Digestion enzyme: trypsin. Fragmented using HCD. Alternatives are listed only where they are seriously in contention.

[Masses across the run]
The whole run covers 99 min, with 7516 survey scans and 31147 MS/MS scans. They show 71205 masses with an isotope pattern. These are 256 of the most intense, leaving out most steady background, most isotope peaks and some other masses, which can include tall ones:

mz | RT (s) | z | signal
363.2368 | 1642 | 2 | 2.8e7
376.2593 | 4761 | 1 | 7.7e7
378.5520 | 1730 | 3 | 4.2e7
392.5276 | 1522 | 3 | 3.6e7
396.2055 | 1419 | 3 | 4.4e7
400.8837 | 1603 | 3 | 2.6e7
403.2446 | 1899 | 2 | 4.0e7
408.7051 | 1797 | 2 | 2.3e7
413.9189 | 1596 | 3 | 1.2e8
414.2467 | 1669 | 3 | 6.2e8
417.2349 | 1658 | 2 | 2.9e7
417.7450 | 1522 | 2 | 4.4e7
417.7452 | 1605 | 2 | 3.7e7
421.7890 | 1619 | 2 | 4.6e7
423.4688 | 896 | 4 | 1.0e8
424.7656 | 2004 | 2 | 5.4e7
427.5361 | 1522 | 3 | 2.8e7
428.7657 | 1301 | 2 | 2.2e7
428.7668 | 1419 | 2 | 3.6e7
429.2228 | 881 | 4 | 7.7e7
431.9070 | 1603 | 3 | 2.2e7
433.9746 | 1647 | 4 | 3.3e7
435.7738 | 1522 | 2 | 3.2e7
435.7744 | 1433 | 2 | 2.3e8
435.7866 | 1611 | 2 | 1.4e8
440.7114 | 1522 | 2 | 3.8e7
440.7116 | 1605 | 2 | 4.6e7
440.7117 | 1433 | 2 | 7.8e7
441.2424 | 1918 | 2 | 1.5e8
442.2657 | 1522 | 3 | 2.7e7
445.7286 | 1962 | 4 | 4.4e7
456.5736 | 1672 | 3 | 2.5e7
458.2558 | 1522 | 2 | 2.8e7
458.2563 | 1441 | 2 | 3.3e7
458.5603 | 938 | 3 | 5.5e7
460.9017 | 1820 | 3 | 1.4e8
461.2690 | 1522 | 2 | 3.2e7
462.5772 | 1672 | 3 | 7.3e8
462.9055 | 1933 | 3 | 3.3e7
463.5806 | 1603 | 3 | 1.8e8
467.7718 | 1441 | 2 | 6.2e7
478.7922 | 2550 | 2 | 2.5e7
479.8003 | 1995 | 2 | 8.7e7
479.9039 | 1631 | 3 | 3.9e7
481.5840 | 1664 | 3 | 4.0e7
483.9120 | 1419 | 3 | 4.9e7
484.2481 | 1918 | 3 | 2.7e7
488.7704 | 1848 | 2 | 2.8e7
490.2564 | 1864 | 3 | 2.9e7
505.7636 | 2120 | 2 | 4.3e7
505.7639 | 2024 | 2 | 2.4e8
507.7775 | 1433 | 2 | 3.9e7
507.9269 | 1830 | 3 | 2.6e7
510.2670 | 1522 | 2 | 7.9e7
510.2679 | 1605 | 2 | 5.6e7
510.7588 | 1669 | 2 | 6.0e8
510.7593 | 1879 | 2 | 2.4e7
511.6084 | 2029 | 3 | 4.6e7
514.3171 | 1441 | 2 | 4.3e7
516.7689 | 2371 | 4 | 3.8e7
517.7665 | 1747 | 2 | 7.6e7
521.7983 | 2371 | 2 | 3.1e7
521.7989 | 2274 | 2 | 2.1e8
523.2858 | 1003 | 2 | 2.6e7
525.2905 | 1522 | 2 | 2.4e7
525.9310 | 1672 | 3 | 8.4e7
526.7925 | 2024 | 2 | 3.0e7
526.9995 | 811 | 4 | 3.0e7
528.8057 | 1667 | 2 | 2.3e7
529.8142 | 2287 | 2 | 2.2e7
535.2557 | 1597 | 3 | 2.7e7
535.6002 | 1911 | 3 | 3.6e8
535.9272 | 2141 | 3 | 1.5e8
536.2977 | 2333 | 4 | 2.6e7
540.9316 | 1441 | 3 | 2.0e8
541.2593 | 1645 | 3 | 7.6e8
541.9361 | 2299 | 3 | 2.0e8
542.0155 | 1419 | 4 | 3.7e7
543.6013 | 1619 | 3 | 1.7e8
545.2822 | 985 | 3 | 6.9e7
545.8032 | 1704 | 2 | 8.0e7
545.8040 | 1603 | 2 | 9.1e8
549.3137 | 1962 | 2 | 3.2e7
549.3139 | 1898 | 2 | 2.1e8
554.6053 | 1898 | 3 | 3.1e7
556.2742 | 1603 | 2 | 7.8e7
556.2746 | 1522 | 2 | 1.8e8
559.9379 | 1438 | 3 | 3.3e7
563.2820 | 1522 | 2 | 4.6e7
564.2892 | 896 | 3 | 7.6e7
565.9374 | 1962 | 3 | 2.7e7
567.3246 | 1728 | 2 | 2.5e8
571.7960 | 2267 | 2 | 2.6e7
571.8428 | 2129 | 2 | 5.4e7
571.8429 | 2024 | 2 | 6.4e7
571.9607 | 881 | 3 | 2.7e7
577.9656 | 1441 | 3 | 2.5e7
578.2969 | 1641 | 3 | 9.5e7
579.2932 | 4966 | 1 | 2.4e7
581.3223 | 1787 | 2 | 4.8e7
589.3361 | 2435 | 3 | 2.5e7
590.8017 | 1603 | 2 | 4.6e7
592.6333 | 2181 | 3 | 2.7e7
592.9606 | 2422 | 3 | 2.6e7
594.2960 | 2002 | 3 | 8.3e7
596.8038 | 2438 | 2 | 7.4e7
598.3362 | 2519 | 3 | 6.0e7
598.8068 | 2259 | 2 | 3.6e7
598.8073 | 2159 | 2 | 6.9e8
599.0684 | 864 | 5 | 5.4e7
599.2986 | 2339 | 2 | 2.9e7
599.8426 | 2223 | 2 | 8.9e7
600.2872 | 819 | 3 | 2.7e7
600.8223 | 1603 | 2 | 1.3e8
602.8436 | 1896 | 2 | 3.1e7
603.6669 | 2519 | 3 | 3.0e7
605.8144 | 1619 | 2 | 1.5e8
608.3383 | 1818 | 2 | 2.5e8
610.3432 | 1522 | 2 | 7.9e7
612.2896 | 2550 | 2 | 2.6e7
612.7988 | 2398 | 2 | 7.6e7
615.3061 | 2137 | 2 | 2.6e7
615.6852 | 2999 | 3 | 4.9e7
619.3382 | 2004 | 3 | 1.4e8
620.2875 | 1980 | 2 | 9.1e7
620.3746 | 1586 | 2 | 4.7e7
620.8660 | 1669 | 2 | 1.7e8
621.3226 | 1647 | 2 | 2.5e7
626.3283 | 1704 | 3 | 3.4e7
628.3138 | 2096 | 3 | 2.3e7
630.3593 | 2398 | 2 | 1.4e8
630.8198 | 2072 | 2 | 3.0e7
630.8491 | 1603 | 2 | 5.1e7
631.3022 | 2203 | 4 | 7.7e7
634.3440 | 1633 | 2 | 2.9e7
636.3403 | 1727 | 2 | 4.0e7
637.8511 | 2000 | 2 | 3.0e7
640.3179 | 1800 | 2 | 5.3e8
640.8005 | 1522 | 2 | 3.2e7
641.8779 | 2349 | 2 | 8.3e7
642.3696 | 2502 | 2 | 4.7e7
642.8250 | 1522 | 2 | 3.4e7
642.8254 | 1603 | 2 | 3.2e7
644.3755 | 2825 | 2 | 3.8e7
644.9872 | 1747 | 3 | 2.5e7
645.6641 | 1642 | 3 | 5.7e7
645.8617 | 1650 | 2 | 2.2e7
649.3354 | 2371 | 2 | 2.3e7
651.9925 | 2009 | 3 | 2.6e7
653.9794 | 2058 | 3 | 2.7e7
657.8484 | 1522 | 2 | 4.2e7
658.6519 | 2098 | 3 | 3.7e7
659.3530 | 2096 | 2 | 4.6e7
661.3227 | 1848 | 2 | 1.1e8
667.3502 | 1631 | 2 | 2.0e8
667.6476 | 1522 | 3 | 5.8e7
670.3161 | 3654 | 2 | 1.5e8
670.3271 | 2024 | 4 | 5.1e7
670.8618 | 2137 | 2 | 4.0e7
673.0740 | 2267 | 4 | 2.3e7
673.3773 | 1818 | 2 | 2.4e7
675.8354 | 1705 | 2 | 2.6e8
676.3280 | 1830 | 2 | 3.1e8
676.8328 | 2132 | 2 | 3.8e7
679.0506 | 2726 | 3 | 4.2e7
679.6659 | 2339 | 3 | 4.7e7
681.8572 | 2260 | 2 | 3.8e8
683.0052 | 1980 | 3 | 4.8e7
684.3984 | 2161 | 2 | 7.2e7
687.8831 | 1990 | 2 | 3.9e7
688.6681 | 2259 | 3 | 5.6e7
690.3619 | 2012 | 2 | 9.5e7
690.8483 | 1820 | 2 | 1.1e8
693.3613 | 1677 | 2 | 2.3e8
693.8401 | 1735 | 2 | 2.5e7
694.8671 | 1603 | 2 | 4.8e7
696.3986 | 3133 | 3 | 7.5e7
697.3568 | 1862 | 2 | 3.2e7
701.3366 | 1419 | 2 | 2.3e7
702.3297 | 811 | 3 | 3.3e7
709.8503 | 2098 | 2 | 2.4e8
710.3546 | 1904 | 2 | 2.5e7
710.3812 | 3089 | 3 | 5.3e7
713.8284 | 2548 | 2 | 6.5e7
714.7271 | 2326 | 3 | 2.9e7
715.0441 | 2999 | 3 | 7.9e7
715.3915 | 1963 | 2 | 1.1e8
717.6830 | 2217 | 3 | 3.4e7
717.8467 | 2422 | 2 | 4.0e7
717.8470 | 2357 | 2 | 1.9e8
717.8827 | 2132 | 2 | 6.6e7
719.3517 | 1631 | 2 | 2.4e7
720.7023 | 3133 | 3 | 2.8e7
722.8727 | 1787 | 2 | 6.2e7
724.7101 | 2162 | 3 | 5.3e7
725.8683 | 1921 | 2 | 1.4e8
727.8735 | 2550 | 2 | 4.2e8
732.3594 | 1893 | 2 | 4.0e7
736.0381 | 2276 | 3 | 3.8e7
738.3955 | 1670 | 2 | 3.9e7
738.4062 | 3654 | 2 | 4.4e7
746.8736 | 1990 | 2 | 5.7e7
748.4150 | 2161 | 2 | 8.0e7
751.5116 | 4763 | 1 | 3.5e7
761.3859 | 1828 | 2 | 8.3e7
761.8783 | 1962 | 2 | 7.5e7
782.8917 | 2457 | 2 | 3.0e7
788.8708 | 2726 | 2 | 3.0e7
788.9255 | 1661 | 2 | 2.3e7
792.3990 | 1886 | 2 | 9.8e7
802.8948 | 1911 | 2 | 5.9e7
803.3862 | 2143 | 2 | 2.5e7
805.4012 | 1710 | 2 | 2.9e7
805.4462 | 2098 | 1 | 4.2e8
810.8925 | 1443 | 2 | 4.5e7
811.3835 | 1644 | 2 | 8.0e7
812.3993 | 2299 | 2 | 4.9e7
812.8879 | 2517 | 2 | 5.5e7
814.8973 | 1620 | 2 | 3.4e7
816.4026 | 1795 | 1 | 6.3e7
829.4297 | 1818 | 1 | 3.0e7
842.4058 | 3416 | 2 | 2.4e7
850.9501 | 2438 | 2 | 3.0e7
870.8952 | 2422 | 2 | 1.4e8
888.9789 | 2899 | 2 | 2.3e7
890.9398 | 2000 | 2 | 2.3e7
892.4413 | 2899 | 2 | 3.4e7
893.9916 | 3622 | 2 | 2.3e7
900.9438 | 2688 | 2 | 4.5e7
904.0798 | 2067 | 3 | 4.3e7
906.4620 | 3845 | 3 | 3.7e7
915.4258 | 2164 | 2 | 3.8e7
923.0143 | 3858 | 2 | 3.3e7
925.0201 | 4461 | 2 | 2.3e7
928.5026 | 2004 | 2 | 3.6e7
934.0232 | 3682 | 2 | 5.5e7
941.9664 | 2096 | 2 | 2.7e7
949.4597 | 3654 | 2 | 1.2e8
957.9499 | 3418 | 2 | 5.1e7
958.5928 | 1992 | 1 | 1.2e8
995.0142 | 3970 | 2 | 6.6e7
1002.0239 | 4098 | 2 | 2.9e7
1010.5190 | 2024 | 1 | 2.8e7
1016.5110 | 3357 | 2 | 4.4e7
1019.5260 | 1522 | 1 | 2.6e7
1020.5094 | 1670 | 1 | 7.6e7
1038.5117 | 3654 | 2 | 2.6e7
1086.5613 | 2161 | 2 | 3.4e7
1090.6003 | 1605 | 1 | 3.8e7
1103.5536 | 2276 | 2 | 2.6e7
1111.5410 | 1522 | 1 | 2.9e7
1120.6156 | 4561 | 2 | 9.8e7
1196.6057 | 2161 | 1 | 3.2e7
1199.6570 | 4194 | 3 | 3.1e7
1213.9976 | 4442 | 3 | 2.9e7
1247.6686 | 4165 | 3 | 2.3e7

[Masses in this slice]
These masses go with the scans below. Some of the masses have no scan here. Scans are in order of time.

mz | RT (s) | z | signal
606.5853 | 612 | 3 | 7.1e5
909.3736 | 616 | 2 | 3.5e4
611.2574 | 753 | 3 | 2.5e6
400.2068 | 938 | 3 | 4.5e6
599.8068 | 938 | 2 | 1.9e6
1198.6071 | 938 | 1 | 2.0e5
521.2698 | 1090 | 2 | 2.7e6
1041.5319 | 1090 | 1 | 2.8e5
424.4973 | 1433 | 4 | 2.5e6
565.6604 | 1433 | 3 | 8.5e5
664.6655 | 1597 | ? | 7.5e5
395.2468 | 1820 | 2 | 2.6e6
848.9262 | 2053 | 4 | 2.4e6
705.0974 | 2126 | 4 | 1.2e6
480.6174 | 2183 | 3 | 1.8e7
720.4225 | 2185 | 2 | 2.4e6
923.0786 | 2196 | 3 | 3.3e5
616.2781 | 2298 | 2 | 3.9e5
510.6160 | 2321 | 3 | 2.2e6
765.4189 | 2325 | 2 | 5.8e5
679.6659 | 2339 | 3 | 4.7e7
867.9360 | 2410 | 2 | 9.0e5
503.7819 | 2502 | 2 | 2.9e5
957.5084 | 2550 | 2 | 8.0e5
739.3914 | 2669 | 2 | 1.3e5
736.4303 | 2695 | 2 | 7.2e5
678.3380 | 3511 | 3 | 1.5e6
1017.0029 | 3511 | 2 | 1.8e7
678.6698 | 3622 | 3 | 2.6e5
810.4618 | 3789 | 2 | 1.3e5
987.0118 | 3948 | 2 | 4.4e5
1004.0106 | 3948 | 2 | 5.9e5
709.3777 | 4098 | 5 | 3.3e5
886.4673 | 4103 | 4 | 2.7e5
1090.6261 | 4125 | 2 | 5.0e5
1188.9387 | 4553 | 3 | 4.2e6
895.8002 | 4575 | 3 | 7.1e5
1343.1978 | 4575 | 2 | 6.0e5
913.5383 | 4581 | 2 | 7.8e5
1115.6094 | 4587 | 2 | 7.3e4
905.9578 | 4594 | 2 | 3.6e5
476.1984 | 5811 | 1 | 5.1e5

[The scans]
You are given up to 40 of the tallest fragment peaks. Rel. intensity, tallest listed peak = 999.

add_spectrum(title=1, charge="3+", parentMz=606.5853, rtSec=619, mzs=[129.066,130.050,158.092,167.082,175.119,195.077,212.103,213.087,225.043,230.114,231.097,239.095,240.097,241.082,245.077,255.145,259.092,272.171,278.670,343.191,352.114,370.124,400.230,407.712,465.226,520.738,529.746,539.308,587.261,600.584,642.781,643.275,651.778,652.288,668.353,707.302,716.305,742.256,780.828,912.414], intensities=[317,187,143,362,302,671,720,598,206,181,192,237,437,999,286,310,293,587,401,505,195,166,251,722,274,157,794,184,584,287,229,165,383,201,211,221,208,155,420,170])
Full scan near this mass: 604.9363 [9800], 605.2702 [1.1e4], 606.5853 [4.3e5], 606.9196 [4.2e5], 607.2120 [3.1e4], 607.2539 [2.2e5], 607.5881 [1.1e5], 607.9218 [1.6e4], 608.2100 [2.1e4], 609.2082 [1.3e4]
First choice: QEEEEDEDEERQPR (0.99)
Annotation:
241.082: b2-NH3
529.746: y8++
407.712: y6++
272.171: y2
587.261: y9++
343.191: y5++
240.097: b2-H2O
780.828: y12++
278.670: y4++
651.778: y10++
255.145: y2-NH3
175.119: y1
259.092: internal EE
600.584: precursor-H2O+++
245.077: internal ED
465.226: y7++
400.230: y3
642.781: y10-H2O++
707.302: y11-H2O++
668.353: y5-NH3
716.305: y11++
231.097: internal EE-CO
539.308: y4-NH3
230.114: a2
912.414: y7-NH3
370.124: b3-NH3
643.275: y10-NH3++
520.738: y8-H2O++
742.256: b6-H2O
158.092: y1-NH3

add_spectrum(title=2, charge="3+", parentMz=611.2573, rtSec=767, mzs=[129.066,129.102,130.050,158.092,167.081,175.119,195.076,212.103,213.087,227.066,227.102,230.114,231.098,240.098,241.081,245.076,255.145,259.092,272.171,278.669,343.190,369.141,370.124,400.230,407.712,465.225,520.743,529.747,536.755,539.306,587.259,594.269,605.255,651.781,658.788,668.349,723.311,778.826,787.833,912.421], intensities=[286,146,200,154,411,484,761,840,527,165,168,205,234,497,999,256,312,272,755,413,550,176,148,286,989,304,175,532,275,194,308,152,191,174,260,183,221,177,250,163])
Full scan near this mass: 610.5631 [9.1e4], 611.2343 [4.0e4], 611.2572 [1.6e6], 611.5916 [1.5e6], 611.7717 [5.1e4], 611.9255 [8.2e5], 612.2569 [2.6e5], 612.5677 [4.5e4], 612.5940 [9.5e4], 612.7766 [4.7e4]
First choice: QEEE(+14.02)EDEDEERQPR (0.30); alternatively QEEEE(+14.02)DEDEERQPR (0.25); alternatively QEEEEDE(+14.02)DEERQPR (0.20); alternatively QEEEED(+14.02)EDEERQPR (0.15)
These differ only in where the modification sits.
Annotation under the best match:
241.081: b2-NH3
407.712: y6++
272.171: y2
343.190: y5++
529.747: y8++
240.098: b2-H2O
175.119: y1
278.669: y4++
255.145: y2-NH3
587.259: y9++
465.225: y7++
400.230: y3
259.092: internal EE
245.076: internal ED
787.833: y12++
231.098: internal EE-CO
723.311: y11++
230.114: a2
539.306: y4-NH3
605.255: precursor-H2O+++
668.349: y5-NH3
778.826: y12-H2O++
369.141: b3-H2O
520.743: y8-H2O++
651.781: y10++
227.066: internal ED-H2O
912.421: y7-NH3
158.092: y1-NH3
370.124: b3-NH3

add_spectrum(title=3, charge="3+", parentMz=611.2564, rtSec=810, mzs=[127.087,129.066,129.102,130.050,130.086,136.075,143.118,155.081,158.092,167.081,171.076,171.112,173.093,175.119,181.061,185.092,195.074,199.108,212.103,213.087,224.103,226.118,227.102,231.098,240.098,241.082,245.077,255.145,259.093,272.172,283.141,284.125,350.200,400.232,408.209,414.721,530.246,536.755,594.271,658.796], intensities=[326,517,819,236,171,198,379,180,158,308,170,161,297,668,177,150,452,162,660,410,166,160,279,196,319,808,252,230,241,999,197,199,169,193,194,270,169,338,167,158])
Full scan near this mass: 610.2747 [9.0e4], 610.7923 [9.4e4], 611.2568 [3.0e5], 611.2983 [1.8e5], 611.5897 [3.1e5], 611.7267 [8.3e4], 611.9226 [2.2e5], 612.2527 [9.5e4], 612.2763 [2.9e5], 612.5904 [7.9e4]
Against scan 1, the neutral mass is about 14.01 Da heavier. Shared peaks include scan 1's y1, y2 and y3. Moved by the same mass, divided by the ion's charge: that scan's y5++ to 350.200, y6++ to 414.721, y8++ to 536.755, y9++ to 594.271, y10++ to 658.796.
First choice: QEEEEDEDEE(+14.02)RQPR (0.55); alternatively QEEEEDEDE(+14.02)ERQPR (0.25); alternatively QEEEEDEDEER(+14.02)QPR (0.05)
These differ only in where the modification sits.
Annotation under the best match:
272.172: y2
241.082: b2-NH3
175.119: y1
536.755: y8++
240.098: b2-H2O
414.721: y6++
255.145: y2-NH3
400.232: y3
350.200: y5++
594.271: y9++
658.796: y10++
158.092: y1-NH3

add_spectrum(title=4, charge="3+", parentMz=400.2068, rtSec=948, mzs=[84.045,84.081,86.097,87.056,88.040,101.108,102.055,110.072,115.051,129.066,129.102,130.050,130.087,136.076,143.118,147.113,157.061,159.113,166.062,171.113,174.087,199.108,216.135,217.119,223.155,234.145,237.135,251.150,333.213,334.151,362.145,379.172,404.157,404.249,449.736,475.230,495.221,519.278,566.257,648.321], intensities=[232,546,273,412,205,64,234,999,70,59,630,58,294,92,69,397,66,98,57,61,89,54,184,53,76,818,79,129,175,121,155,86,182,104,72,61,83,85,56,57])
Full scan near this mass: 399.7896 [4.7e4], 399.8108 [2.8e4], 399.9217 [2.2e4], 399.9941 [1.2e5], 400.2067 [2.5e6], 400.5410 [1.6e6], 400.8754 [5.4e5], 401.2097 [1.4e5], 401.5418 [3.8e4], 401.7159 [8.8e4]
First choice: NSVHLEDAVSK (0.99)
Annotation:
110.072: Imm-H
234.145: y2
129.102: y1-H2O
84.081: Imm-K-NH3
87.056: a1
147.113: y1
130.087: y1-NH3
86.097: Imm-L/I
102.055: Imm-E
84.045: Imm-E-H2O
88.040: Imm-D
216.135: y2-H2O
333.213: y3
251.150: internal HL
404.249: y4
174.087: a2
519.278: y5
495.221: internal HLED
237.135: internal VH
223.155: internal HL-CO
449.736: y8++
143.118: internal AV-CO
101.108: Imm-K
171.113: internal AV
648.321: y6
217.119: y2-NH3

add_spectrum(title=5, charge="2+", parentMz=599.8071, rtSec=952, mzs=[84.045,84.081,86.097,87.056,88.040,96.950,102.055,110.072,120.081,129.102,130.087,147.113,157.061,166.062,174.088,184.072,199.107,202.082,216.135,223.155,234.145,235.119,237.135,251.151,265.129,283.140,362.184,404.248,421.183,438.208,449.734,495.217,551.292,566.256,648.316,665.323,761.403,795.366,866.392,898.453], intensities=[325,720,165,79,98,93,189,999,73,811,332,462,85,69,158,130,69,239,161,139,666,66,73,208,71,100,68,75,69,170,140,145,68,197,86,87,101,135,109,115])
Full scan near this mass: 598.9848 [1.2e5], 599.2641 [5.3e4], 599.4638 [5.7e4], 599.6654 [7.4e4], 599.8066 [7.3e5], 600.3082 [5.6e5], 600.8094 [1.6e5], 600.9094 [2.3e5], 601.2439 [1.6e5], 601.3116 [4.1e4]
Same neutral mass as scan 4, in a different charge state and at about the same time. Shared peaks include scan 4's y1, y2, y4, y6 and y8++.
First choice: NSVHLEDAVSK (0.99)
Annotation:
110.072: Imm-H
129.102: y1-H2O
84.081: Imm-K-NH3
234.145: y2
147.113: y1
130.087: y1-NH3
84.045: Imm-E-H2O
202.082: b2
251.151: internal HL
102.055: Imm-E
438.208: b4
86.097: Imm-L/I
216.135: y2-H2O
174.088: a2
495.217: internal HLED
449.734: y8++
223.155: internal HL-CO
795.366: b7
184.072: b2-H2O
898.453: y8
866.392: b8
761.403: y7
283.140: b3-H2O
88.040: Imm-D
648.316: y6
87.056: a1
404.248: y4
237.135: internal VH
421.183: b4-NH3
551.292: b5

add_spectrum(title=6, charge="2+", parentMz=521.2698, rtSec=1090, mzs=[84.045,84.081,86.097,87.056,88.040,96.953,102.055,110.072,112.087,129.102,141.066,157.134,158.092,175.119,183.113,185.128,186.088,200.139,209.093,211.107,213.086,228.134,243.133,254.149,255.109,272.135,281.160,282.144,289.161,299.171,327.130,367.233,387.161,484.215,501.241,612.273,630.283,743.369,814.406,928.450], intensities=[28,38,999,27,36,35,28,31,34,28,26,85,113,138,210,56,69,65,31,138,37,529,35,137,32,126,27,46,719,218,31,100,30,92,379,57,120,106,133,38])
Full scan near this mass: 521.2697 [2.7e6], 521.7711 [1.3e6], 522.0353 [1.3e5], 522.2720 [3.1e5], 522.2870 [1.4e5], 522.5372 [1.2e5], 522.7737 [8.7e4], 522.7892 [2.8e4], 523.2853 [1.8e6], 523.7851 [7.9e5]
First choice: LNALEPDNR (0.99)
Annotation:
86.097: Imm-L/I
289.161: y2
228.134: b2
501.241: y4
299.171: b3
211.107: b2-NH3
175.119: y1
814.406: y7
272.135: y2-NH3
630.283: y5
158.092: y1-NH3
743.369: y6
484.215: y4-NH3
157.134: internal AL-CO
186.088: internal NA
200.139: a2
612.273: y5-H2O
185.128: internal AL
282.144: b3-NH3
928.450: y8
213.086: internal PD
88.040: Imm-D
243.133: internal LE
112.087: Imm-R-NH3
327.130: internal PDN
387.161: y3-NH3
84.045: Imm-E-H2O
102.055: Imm-E
87.056: Imm-N
281.160: b3-H2O

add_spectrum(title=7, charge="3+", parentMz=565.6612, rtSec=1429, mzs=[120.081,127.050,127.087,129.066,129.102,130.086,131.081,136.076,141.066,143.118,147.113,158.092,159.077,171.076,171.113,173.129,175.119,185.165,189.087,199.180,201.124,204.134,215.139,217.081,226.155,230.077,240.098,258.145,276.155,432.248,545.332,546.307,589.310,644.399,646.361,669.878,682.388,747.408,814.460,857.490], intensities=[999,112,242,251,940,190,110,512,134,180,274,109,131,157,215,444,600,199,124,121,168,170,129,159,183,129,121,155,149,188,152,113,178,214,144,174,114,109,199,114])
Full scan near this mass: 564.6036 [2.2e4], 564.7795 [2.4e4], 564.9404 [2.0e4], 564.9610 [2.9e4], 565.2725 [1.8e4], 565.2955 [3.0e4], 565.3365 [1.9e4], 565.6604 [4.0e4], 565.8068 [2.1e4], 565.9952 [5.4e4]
First choice: SIRPLDRPTINASVR (0.90)
Annotation:
175.119: y1
173.129: a2
669.878: y12++
201.124: b2
258.145: internal ASV
682.388: b6
857.490: y8
158.092: y1-NH3

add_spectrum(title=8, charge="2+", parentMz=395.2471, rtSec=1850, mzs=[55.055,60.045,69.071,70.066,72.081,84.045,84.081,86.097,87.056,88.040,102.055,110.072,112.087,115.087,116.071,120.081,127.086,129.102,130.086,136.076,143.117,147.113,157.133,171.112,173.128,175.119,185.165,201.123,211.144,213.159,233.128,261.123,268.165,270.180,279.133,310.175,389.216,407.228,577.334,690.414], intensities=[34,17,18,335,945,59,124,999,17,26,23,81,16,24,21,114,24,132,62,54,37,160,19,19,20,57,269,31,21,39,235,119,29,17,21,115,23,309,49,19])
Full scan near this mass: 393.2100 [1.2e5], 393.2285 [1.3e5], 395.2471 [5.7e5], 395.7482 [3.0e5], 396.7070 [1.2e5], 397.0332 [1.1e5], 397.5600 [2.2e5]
First choice: VLGLPYK (0.99)
Annotation:
86.097: Imm-L/I
72.081: Imm-V
70.066: Imm-P
407.228: y3
185.165: a2
233.128: internal PY-CO
147.113: y1
129.102: y1-H2O
84.081: Imm-K-NH3
261.123: internal PY
310.175: y2
130.086: y1-NH3
136.076: Imm-Y
577.334: y5
213.159: b2
143.117: internal LG-CO
268.165: internal GLP
389.216: y3-H2O
211.144: internal LP
171.112: internal LG
690.414: y6
270.180: b3

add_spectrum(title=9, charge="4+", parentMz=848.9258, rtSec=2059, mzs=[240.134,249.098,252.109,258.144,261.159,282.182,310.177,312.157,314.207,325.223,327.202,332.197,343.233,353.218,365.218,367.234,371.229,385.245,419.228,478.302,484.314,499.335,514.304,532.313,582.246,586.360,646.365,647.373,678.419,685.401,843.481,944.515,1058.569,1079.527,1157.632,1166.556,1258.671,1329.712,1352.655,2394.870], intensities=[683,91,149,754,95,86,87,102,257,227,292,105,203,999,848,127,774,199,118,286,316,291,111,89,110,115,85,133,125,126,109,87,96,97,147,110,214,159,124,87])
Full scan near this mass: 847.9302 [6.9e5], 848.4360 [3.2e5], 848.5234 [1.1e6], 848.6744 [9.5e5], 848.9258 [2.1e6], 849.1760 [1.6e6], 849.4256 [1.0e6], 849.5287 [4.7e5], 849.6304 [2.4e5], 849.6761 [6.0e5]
First choice: not identified

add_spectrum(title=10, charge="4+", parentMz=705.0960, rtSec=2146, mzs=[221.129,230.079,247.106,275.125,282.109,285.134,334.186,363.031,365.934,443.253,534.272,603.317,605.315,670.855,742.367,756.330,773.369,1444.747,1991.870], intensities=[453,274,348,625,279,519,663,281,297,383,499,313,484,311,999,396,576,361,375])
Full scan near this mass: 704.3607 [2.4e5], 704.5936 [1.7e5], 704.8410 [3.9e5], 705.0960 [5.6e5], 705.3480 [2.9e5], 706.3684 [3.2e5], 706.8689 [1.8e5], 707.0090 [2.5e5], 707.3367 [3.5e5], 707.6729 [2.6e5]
First choice: no reliable match

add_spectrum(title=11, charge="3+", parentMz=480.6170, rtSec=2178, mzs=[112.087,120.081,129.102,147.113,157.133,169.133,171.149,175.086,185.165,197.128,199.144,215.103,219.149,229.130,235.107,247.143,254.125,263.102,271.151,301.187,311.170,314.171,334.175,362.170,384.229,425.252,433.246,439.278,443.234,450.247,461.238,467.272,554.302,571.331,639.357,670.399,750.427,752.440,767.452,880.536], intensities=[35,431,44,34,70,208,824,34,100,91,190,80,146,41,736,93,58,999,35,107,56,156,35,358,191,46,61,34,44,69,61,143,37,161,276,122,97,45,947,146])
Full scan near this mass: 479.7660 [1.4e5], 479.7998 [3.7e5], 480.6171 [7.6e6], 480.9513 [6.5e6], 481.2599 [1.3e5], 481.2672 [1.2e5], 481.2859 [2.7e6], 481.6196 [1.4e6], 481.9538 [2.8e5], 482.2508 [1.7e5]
First choice: VVDFVIPVNRPGK (0.99)
Annotation:
263.102: internal DF
767.452: y7
171.149: a2
235.107: internal DF-CO
120.081: Imm-F
362.170: internal VDF
169.133: internal PV-CO
384.229: y7++
199.144: b2
571.331: y5
314.171: b3
219.149: internal FV-CO
880.536: y8
467.272: internal PVNR
670.399: y6
301.187: y3
750.427: y7-NH3
247.143: internal FV
197.128: internal PV
215.103: internal VD
433.246: a4
461.238: b4
311.170: internal PVN
752.440: b7-H2O
129.102: y1-H2O
554.302: y5-NH3
271.151: internal NR
112.087: Imm-R-NH3
147.113: y1
439.278: y4-H2O

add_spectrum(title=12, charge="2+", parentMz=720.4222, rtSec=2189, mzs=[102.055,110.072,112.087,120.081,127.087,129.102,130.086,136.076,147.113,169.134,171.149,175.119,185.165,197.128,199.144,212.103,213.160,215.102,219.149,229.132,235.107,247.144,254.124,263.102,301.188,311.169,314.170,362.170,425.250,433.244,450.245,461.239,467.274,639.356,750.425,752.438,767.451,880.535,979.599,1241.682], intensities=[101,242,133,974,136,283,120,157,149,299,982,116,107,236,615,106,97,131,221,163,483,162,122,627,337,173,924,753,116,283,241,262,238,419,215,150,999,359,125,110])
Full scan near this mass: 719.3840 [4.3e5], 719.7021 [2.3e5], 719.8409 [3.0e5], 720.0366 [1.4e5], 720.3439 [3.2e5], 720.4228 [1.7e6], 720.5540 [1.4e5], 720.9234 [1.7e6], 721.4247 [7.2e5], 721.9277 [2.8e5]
Same neutral mass as scan 11, at another charge and at about the same time. Recurring here: that scan's b2, b3, b4, y1, y3, y7 and y8.
First choice: VVDFVIPVNRPGK (0.99)
Annotation:
767.451: y7
171.149: a2
120.081: Imm-F
314.170: b3
362.170: internal VDF
263.102: internal DF
199.144: b2
235.107: internal DF-CO
880.535: y8
301.188: y3
169.134: internal PV-CO
129.102: y1-H2O
433.244: a4
461.239: b4
467.274: internal PVNR
197.128: internal PV
219.149: internal FV-CO
750.425: y7-NH3
311.169: internal PVN
247.144: internal FV
752.438: b7-H2O
147.113: y1
112.087: Imm-R-NH3
215.102: internal VD
979.599: y9
130.086: y1-NH3
185.165: internal VI-CO
213.160: internal VI

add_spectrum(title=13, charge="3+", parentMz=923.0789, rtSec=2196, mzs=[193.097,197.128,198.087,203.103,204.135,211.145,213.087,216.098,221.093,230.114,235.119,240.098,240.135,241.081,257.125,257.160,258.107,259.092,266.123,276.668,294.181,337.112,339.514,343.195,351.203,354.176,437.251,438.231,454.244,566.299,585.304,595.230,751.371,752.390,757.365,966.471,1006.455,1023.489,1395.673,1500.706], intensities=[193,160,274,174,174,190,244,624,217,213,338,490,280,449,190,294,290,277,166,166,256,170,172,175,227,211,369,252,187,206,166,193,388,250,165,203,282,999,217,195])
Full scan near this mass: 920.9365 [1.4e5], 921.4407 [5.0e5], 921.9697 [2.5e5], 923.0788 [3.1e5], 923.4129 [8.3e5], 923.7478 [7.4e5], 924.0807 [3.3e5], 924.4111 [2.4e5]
First choice: TNTDGAGYGSTGYGASGGGIGNTGQEYVR (0.60)
Annotation:
1023.489: y9
216.098: b2
751.371: y6
437.251: y3
257.160: y2-NH3
1006.455: y9-NH3
198.087: b2-H2O
566.299: y4
966.471: y8

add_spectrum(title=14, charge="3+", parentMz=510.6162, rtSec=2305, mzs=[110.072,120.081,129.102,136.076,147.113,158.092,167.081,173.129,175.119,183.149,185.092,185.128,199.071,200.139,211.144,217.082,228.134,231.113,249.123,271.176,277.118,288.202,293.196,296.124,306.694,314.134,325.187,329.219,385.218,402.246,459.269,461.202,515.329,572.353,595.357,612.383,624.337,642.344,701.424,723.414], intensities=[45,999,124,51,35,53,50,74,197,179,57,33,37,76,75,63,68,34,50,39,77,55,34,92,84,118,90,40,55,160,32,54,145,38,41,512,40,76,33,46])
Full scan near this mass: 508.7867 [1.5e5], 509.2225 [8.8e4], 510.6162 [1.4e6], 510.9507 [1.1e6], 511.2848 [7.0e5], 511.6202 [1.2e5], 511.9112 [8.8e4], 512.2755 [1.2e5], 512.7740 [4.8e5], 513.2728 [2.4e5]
First choice: KSLPSEFEPINLR (0.99)
Annotation:
120.081: Imm-F
612.383: y5
175.119: y1
183.149: internal LP-CO
402.246: y3
515.329: y4
314.134: internal PSE
296.124: internal PSE-H2O
325.187: internal PIN
306.694: y5++
277.118: internal EF
642.344: b6
200.139: internal IN-CO
211.144: internal LP
228.134: internal IN
217.082: internal SE
185.092: internal PS
288.202: y2
385.218: y3-NH3
461.202: internal PSEF
158.092: y1-NH3
167.081: internal PS-H2O
249.123: internal EF-CO
723.414: y6-H2O
595.357: y5-NH3
329.219: b3
624.337: b6-H2O
271.176: y2-NH3
199.071: internal SE-H2O

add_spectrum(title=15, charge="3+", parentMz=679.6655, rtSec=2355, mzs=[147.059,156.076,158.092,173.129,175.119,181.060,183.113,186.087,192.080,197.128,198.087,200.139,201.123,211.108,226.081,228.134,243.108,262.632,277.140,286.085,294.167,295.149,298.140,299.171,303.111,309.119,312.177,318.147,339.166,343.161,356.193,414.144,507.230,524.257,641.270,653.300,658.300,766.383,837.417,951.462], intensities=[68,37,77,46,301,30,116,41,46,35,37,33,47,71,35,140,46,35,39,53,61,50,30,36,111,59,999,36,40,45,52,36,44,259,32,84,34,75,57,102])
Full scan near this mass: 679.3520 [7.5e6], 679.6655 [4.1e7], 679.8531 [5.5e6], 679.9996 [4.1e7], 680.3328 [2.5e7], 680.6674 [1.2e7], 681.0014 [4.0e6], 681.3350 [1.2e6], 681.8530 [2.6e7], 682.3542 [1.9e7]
First choice: LNQC(+71.04)QLDSINALEPDHR (0.75)
Annotation:
312.177: y2
175.119: y1
524.257: y4
228.134: b2
183.113: internal SI-H2O
303.111: internal QC(+71.04)
951.462: y8
653.300: y5
158.092: y1-NH3
766.383: y6
211.108: b2-NH3
294.167: y2-H2O
837.417: y7
356.193: b3
295.149: y2-NH3
201.123: internal SI
243.108: internal NQ
173.129: internal SI-CO
507.230: y4-NH3
186.087: internal NA
339.166: b3-NH3
318.147: y5-H2O++
299.171: internal INA
262.632: y4++
658.300: b5
200.139: a2
641.270: b5-NH3

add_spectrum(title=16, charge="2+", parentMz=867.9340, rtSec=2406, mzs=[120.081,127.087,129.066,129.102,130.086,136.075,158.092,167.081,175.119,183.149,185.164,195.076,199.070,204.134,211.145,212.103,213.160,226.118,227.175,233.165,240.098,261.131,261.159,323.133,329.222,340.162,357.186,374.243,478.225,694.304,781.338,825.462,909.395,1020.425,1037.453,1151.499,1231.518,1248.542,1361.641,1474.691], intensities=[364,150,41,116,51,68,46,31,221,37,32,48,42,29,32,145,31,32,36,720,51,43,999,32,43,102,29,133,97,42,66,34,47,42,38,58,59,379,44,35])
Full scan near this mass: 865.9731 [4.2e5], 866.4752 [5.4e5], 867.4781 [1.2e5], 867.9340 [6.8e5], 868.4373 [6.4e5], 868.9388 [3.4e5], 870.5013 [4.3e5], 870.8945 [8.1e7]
First choice: LFLLPNQQSSESSER (0.99)
Annotation:
261.159: b2
233.165: a2
1248.542: y11
120.081: Imm-F
175.119: y1
212.103: internal PN
374.243: b3
340.162: internal PNQ
478.225: y4
781.338: y7
1231.518: y11-NH3
1151.499: y10
909.395: y8
158.092: y1-NH3
1361.641: y12
694.304: y6
1020.425: y9-NH3
1037.453: y9
183.149: internal LP-CO
227.175: internal LL
1474.691: y13
211.145: internal LP

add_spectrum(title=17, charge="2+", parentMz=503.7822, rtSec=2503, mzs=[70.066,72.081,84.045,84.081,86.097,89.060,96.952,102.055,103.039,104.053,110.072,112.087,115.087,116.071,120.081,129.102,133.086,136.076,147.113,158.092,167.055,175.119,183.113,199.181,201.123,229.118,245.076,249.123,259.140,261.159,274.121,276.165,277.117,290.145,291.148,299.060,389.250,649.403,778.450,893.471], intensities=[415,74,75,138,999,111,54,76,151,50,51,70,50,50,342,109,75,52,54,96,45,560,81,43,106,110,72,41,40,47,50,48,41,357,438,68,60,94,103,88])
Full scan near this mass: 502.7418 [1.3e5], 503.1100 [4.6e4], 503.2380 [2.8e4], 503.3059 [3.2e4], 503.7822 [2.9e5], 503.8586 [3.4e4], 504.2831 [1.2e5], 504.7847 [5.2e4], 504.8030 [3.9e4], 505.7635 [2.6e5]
First choice: LDEFLLTR (0.99)
Annotation:
86.097: Imm-L/I
175.119: y1
120.081: Imm-F
229.118: b2
201.123: a2
778.450: y6
158.092: y1-NH3
649.403: y5
893.471: y7
102.055: Imm-E
84.045: Imm-E-H2O
245.076: internal DE
112.087: Imm-R-NH3
389.250: y3
276.165: y2
261.159: internal FL
277.117: internal EF
249.123: internal EF-CO
259.140: y2-NH3

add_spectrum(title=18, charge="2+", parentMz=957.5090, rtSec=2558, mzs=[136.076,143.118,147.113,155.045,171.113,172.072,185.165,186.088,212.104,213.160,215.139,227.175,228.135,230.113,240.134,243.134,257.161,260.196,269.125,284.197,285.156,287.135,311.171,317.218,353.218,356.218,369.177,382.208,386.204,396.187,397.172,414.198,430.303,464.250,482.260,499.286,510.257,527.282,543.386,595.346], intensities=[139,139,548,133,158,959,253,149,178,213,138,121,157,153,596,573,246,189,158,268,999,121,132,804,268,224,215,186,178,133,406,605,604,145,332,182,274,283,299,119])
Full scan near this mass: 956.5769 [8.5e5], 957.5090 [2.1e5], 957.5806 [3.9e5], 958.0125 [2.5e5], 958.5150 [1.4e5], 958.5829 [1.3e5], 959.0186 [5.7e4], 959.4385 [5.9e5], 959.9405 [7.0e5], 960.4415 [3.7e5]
First choice: VLGQTQPGGVASVMQAAATK (0.55)
Annotation:
147.113: y1
482.260: b5-NH3
185.165: a2
213.160: b2
499.286: b5

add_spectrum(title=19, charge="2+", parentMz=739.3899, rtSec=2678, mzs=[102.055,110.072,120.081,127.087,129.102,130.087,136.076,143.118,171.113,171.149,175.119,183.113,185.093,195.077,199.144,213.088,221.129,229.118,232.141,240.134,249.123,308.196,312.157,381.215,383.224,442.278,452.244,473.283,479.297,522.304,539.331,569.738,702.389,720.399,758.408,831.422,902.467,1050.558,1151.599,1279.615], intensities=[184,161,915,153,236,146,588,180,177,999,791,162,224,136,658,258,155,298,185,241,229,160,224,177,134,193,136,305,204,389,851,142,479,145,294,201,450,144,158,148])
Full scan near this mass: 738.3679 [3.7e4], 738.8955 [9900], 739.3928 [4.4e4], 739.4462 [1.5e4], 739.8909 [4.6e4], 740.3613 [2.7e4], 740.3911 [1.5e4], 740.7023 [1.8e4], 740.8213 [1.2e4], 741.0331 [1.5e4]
First choice: VVETFAEYPPLGR (0.99)
Annotation:
171.149: a2
120.081: Imm-F
539.331: y5
175.119: y1
199.144: b2
136.076: Imm-Y
702.389: y6
902.467: y8
522.304: y5-NH3
229.118: internal VE
249.123: internal TF
831.422: y7
442.278: y4
232.141: y2
102.055: Imm-E
143.118: internal LG-CO
171.113: internal LG
308.196: internal PPL
221.129: internal TF-CO
1279.615: y11

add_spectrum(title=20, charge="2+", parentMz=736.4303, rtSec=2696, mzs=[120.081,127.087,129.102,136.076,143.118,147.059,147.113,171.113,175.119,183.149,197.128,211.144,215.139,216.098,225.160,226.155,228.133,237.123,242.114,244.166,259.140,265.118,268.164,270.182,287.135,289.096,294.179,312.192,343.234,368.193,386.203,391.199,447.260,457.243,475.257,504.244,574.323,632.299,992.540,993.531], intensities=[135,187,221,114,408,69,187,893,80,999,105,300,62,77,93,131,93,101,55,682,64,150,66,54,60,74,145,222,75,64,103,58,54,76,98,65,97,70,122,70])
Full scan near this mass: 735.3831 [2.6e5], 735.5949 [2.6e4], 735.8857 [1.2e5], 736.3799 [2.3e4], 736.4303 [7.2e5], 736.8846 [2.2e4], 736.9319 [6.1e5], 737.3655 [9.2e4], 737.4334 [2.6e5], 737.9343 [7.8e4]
First choice: VAVPITYVQSAVPK (0.90)
Annotation:
171.113: b2
244.166: y2
143.118: a2
312.192: internal PIT
129.102: y1-H2O
147.113: y1
294.179: internal PIT-H2O
226.155: y2-H2O
992.540: y9
136.076: Imm-Y
386.203: internal VQSA
475.257: internal PITY
574.323: internal PITYV
343.234: y3
268.164: internal AVP
287.135: internal QSA
391.199: internal YVQ
270.182: b3

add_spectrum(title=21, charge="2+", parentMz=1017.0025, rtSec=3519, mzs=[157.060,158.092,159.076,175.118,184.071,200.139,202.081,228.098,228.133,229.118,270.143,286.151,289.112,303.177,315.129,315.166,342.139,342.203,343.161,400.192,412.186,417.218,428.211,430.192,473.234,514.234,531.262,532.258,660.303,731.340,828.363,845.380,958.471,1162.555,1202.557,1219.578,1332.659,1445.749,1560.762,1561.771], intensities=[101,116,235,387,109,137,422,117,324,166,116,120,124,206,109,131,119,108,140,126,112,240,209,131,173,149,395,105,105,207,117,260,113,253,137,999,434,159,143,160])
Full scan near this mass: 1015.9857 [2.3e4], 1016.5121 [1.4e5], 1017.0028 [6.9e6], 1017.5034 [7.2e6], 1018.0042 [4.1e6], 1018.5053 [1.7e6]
First choice: ASSNLDLLGFGINAENNQR (0.99)
Annotation:
1219.578: y11
1332.659: y12
202.081: internal SN
531.262: y4
175.118: y1
228.133: internal NL
845.380: y7
1162.555: y10
417.218: y3
159.076: b2
428.211: internal INAE
731.340: y6
303.177: y2
473.234: b5
229.118: internal LD
1561.771: y14 13C
1445.749: y13
514.234: y4-NH3
1560.762: y14
343.161: internal NLD
200.139: internal NL-CO
1202.557: y11-NH3
315.166: internal SNL
430.192: internal SNLD
400.192: y3-NH3
289.112: internal SSN
286.151: y2-NH3
342.139: b4-H2O
828.363: y7-NH3
228.098: b3-H2O
158.092: y1-NH3
958.471: y8
184.071: internal SN-H2O
315.129: internal NAE
342.203: internal LDL
660.303: y5

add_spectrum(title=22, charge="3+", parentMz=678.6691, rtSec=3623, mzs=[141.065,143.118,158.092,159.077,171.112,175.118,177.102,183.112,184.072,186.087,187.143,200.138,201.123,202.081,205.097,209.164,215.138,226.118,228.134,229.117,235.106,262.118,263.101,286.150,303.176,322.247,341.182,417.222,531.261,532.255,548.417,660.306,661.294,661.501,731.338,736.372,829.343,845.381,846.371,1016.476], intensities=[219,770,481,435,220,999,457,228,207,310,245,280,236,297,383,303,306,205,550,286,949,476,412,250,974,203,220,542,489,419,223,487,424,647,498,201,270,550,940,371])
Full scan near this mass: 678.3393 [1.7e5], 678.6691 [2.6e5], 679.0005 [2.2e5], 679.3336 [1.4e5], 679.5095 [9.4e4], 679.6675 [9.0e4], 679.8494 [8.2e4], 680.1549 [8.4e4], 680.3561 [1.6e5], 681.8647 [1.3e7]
Against scan 21, the neutral mass is about 1.00 Da heavier. Recurring here: that scan's b2, y1, y2, y3, y4, y5 and y6. Moved by the same mass: scan 21's y7 to 846.371.
First choice: ASSNLDLLGFGIN(+0.98)AENNQR (0.90)
Annotation:
175.118: y1
303.176: y2
846.371: y7
143.118: internal LG-CO
228.134: internal NL
417.222: y3
731.338: y6
531.261: y4
660.306: y5
158.092: y1-NH3
262.118: internal GFG
177.102: internal GF-CO
159.077: b2
205.097: internal GF
1016.476: y9
202.081: internal SN
229.117: internal LD
200.138: internal NL-CO
829.343: y7-NH3
286.150: y2-NH3
201.123: internal LD-CO
171.112: internal LG
141.065: b2-H2O
184.072: internal SN-H2O

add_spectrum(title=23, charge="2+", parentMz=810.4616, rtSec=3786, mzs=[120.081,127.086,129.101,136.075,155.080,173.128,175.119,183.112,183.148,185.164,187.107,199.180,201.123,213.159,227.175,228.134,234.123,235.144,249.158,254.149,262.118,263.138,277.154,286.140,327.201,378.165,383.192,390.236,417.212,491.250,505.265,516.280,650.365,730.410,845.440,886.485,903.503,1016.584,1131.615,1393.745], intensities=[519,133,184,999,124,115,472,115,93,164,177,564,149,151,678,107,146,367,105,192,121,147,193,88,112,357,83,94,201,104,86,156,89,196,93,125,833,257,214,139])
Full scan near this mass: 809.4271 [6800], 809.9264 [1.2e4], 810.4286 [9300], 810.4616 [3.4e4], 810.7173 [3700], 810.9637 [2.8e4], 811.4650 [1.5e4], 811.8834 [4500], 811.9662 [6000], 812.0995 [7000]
First choice: ILYVDLPGVYVVNR (0.99)
Annotation:
136.075: Imm-Y
903.503: y8
227.175: b2
199.180: a2
175.119: y1
235.144: internal YV-CO
378.165: internal YVD
1016.584: y9
1131.615: y10
417.212: internal PGVY
277.154: internal LY
254.149: internal PGV
516.280: internal PGVYV
263.138: internal YV
1393.745: y12
127.086: internal PG-CO
886.485: y8-NH3
155.080: internal PG
249.158: internal LY-CO
491.250: internal LYVD
390.236: b3
650.365: y5
383.192: internal DLPG

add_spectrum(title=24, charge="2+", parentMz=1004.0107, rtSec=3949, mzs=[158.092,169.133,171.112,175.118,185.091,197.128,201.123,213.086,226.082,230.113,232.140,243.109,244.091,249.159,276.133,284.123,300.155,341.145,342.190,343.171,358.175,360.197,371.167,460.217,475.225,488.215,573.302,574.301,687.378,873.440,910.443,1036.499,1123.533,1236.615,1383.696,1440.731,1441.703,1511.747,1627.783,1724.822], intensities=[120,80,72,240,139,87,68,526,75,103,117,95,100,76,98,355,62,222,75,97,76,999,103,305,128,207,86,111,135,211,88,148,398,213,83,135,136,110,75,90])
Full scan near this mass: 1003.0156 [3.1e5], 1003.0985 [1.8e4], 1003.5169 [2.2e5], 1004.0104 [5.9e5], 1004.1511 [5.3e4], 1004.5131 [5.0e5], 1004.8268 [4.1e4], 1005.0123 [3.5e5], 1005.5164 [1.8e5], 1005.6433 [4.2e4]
First choice: LGLPDAGFISYGEIVDQGR (0.99)
Annotation:
360.197: y3
213.086: internal PD
1123.533: y10
284.123: internal PDA
175.118: y1
341.145: internal PDAG
1236.615: y11
873.440: y8
488.215: internal PDAGF
1036.499: y9
185.091: internal PD-CO
687.378: y6
475.225: y4
158.092: y1-NH3
232.140: y2
574.301: y5
1511.747: y14
244.091: internal DQ
276.133: internal AGF
343.171: y3-NH3
910.443: y17-NH3++
1383.696: y12
342.190: y3-H2O
171.112: b2
201.123: internal IS
300.155: internal GEI

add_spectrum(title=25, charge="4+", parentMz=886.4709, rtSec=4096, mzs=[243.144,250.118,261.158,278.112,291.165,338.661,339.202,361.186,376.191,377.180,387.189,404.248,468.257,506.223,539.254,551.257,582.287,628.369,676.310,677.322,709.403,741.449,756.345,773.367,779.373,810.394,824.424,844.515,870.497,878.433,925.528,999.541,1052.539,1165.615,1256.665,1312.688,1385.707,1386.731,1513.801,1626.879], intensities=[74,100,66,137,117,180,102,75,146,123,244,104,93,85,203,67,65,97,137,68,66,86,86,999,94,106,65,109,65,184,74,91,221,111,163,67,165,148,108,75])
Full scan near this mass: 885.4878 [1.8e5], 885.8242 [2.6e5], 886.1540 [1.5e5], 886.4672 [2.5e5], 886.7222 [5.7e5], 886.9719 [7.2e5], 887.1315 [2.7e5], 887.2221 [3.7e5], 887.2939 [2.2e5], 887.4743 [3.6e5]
First choice: KNPQLQDLDIFVNYVEIKEGSLLLPHYNSR (0.99)
Annotation:
773.367: y6
387.189: y6++
1052.539: b9
539.254: y4
338.661: y5++
1385.707: y12
1256.665: y11
376.191: y3
278.112: internal NY
676.310: y5
377.180: internal VNY
1165.615: b10
1513.801: y13
339.202: internal PQL
250.118: internal NY-CO
468.257: b4
999.541: y8
756.345: y6-NH3
506.223: internal NYVE
361.186: internal FVN
1626.879: y14
243.144: b2
1312.688: b11
261.158: internal IF
709.403: b6
824.424: b7
582.287: internal PQLQD

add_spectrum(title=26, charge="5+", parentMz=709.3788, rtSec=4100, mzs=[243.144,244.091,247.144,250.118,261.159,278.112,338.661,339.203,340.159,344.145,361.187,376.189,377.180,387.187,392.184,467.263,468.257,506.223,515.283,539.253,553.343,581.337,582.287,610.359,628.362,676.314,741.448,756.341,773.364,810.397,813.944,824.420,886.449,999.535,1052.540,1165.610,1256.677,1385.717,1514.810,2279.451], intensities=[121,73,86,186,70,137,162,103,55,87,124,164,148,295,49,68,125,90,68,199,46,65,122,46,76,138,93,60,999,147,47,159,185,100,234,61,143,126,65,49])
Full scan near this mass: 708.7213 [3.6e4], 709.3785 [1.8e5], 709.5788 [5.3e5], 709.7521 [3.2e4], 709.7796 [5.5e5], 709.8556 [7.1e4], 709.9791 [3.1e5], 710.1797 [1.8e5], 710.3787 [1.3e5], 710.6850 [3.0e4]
Same neutral mass as scan 25, at another charge and at about the same time. Recurring here: that scan's y4, y5, y5++, y6, y6++, y8, y11 and y12.
First choice: KNPQLQDLDIFVNYVEIKEGSLLLPHYNSR (0.99)
Annotation:
773.364: y6
387.187: y6++
1052.540: b9
539.253: y4
250.118: internal NY-CO
886.449: y7
376.189: y3
338.661: y5++
824.420: b7
377.180: internal VNY
1256.677: y11
676.314: y5
278.112: internal NY
1385.717: y12
468.257: b4
361.187: internal FVN
582.287: internal PQLQD
243.144: b2
339.203: internal PQL
999.535: y8
506.223: internal NYVE
344.145: internal DLD
247.144: internal FV
244.091: internal QD
261.159: internal IF
581.337: b5
1165.610: b10
756.341: y6-NH3
340.159: internal NPQ
813.944: y14++
553.343: a5

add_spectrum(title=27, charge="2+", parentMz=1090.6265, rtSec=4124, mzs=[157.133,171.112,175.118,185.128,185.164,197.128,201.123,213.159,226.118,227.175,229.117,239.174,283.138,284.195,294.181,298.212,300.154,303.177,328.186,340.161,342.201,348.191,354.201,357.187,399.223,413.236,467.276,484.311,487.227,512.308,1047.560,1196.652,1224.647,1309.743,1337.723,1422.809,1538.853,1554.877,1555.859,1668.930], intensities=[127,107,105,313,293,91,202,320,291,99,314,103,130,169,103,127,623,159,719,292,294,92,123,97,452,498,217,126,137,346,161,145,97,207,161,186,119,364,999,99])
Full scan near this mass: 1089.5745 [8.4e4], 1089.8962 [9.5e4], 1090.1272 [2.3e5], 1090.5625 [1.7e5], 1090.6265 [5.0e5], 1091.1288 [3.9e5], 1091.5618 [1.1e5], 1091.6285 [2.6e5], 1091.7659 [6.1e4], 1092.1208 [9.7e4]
First choice: VLDLAIPVNRPGQLQSFLLS (0.20); alternatively VLDLAIPVNRPGQIQSFLLS (0.20); alternatively VLDLALPVNRPGQLQSFLLS (0.20)
Leucine and isoleucine cannot be told apart here.
Annotation under the best match:
1555.859: y14
328.186: b3
300.154: internal DLA
413.236: internal LDLA
512.308: b5
213.159: b2
342.201: internal LDL
185.164: a2
201.123: y2-H2O
283.138: internal PGQ
298.212: internal LAI
484.311: a5
1668.930: y15
348.191: internal SFL

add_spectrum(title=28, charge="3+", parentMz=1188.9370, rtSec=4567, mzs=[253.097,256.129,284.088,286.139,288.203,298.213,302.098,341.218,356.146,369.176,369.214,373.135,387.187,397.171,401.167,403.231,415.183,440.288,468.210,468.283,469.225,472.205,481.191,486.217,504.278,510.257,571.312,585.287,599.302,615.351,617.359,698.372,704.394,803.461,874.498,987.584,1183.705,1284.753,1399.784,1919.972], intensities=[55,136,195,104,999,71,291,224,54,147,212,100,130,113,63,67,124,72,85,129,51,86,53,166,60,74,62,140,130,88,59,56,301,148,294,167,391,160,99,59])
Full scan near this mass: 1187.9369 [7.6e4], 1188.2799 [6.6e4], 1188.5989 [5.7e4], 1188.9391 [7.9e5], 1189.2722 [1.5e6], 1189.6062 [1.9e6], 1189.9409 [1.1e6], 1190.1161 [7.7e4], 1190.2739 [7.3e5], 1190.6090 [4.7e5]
First choice: EGDIIAVPTGIVFWM(+15.99)YNDQDTPVIAVSLTDIR (0.95)
Annotation:
288.203: y2
1183.705: y11
704.394: y6
874.498: y8
302.098: b3
369.214: internal AVPT
284.088: b3-H2O
987.584: y9
1284.753: y12
803.461: y7
256.129: internal PTG
387.187: a4
599.302: b6
468.283: internal PTGIV
415.183: b4
397.171: b4-H2O
286.139: internal GDI
1399.784: y13
615.351: internal PTGIVF
510.257: b5-H2O
298.213: internal IIA
403.231: y3
571.312: a6
504.278: y4
617.359: y5
1919.972: y17
698.372: b7
481.191: internal FWM(+15.99)

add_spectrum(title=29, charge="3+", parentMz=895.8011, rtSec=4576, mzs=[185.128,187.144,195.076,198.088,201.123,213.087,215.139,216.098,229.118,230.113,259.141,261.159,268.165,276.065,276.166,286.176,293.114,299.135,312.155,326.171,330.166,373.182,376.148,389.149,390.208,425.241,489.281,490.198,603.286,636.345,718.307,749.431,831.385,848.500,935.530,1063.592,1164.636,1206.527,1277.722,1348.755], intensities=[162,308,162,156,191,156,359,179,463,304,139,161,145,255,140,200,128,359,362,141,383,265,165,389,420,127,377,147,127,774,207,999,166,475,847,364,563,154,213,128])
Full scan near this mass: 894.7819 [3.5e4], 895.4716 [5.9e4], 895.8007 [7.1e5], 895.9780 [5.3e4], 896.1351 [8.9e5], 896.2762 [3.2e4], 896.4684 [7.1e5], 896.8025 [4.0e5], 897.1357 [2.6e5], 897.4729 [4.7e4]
First choice: LDTLC(+57.02)DLYETLAITQSVIFVNTR (0.99)
Annotation:
749.431: y6
935.530: y8
636.345: y5
1164.636: y10
848.500: y7
229.118: b2
390.208: y3
389.149: internal LC(+57.02)D
330.166: b3
489.281: y4
1063.592: y9
312.155: b3-H2O
215.139: internal TL
187.144: internal TL-CO
230.113: internal TQ
373.182: y3-NH3
276.065: internal C(+57.02)D
1277.722: y11
718.307: b6
286.176: internal TLA
201.123: a2
216.098: internal QS
831.385: b7
185.128: internal LA
261.159: internal IF
198.088: internal QS-H2O
1206.527: b10-H2O
490.198: internal DTLC(+57.02)
268.165: internal TLA-H2O
276.166: y2
259.141: y2-NH3
1348.755: y12
293.114: internal YE
425.241: b4-H2O
603.286: b5

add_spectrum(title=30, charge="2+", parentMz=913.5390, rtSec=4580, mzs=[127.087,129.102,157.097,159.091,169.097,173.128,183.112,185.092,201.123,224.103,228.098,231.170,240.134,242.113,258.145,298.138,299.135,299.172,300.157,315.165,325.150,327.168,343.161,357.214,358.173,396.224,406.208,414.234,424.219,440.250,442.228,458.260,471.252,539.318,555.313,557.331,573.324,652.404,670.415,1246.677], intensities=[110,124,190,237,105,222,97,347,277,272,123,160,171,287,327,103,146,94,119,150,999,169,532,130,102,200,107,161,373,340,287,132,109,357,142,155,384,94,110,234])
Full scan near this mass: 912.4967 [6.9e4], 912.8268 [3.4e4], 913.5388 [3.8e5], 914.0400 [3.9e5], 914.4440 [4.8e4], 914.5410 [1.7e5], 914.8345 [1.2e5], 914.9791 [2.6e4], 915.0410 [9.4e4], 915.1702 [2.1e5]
First choice: SGIVTVIK(+43.01)DALIPSGTVI (0.30); alternatively SGIVTVIK(+43.01)DALLPSGTVI (0.05)
Leucine and isoleucine cannot be told apart here.
Annotation under the best match:
343.161: internal PSGT
573.324: y6
539.318: b6-H2O
440.250: b5-H2O
258.145: b3
442.228: internal PSGTV
242.113: internal PSG
224.103: internal PSG-H2O
240.134: b3-H2O
231.170: y2
557.331: b6
555.313: y6-H2O
458.260: b5
357.214: b4
300.157: internal DAL
670.415: b7
358.173: internal K(+43.01)DA
652.404: b7-H2O

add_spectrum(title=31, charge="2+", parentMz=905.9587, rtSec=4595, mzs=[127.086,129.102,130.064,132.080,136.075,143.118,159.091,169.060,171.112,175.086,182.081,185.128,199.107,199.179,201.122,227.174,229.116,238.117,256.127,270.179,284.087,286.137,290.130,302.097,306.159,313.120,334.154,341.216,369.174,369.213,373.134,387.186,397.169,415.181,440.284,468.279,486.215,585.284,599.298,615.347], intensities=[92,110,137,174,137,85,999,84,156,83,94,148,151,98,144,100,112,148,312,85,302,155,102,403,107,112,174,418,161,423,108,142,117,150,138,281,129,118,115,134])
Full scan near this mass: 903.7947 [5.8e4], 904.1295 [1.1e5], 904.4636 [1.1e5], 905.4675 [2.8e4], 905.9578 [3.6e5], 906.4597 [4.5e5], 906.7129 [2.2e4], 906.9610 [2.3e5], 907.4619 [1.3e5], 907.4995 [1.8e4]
Relative to scan 28, the neutral mass is about 1753.89 Da lighter. Shared peaks include scan 28's b3, b4 and b6.
First choice: EGDIIAVPTGIVFWMY (0.65)
Annotation:
159.091: Imm-W
369.213: internal AVPT
302.097: b3
256.127: internal PTG
284.087: b3-H2O
468.279: internal PTGIV
286.137: internal GDI
415.181: b4
238.117: internal PTG-H2O
387.186: a4
136.075: Imm-Y
615.347: internal PTGIVF
397.169: b4-H2O
599.298: b6
313.120: y2
182.081: y1
270.179: internal GIV
169.060: b2-H2O

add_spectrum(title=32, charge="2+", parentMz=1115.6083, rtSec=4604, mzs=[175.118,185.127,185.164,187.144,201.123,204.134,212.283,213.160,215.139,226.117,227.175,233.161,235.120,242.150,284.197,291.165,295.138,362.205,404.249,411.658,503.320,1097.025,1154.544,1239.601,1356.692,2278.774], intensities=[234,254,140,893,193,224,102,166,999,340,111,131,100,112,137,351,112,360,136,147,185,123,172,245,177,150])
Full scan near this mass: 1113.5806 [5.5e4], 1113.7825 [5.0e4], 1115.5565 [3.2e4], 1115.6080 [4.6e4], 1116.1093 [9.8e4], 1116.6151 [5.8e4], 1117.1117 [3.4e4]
First choice: TIFLPQHTDADYILVVLSGK (0.90)
Annotation:
215.139: b2
187.144: a2
362.205: b3
291.165: y3
226.117: internal PQ
1239.601: b11
204.134: y2
201.123: internal LS
503.320: y5
213.160: internal LV
185.164: internal LV-CO
404.249: y4
227.175: internal IL

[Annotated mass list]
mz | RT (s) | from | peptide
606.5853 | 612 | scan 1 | QEEEEDEDEERQPR
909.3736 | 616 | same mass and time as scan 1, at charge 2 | QEEEEDEDEERQPR
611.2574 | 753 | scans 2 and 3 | QEEEEDEDEE(+14.02)RQPR (site uncertain)
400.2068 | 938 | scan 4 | NSVHLEDAVSK
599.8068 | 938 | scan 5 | NSVHLEDAVSK
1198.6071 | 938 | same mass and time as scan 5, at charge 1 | NSVHLEDAVSK
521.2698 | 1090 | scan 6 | LNALEPDNR
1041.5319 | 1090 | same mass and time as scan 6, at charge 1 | LNALEPDNR
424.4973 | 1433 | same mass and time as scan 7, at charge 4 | SIRPLDRPTINASVR
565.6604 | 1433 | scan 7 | SIRPLDRPTINASVR
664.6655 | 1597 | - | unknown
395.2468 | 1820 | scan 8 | VLGLPYK
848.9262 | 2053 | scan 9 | unknown
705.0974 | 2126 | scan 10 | unknown
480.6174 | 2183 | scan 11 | VVDFVIPVNRPGK
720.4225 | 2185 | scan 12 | VVDFVIPVNRPGK
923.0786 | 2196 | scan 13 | TNTDGAGYGSTGYGASGGGIGNTGQEYVR (uncertain)
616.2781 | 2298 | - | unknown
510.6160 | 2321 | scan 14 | KSLPSEFEPINLR
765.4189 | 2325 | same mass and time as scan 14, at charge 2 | KSLPSEFEPINLR
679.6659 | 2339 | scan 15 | LNQC(+71.04)QLDSINALEPDHR (uncertain)
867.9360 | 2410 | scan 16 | LFLLPNQQSSESSER
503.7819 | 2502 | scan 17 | LDEFLLTR
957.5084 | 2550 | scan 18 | VLGQTQPGGVASVMQAAATK (uncertain)
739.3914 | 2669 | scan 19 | VVETFAEYPPLGR
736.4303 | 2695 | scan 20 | VAVPITYVQSAVPK
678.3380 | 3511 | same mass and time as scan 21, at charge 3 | ASSNLDLLGFGINAENNQR
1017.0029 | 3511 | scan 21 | ASSNLDLLGFGINAENNQR
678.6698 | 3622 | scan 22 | ASSNLDLLGFGIN(+0.98)AENNQR
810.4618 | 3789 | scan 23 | ILYVDLPGVYVVNR
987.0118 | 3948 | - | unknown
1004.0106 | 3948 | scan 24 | LGLPDAGFISYGEIVDQGR
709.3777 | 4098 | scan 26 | KNPQLQDLDIFVNYVEIKEGSLLLPHYNSR
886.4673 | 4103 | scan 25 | KNPQLQDLDIFVNYVEIKEGSLLLPHYNSR
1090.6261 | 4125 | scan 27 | VLDLAIPVNRPGQLQSFLLS (only a guess)
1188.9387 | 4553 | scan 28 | EGDIIAVPTGIVFWM(+15.99)YNDQDTPVIAVSLTDIR
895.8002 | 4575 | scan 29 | LDTLC(+57.02)DLYETLAITQSVIFVNTR
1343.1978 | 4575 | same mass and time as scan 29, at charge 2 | LDTLC(+57.02)DLYETLAITQSVIFVNTR
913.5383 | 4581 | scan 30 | SGIVTVIK(+43.01)DALIPSGTVI (only a guess)
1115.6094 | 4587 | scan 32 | TIFLPQHTDADYILVVLSGK
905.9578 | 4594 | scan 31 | EGDIIAVPTGIVFWMY (uncertain)
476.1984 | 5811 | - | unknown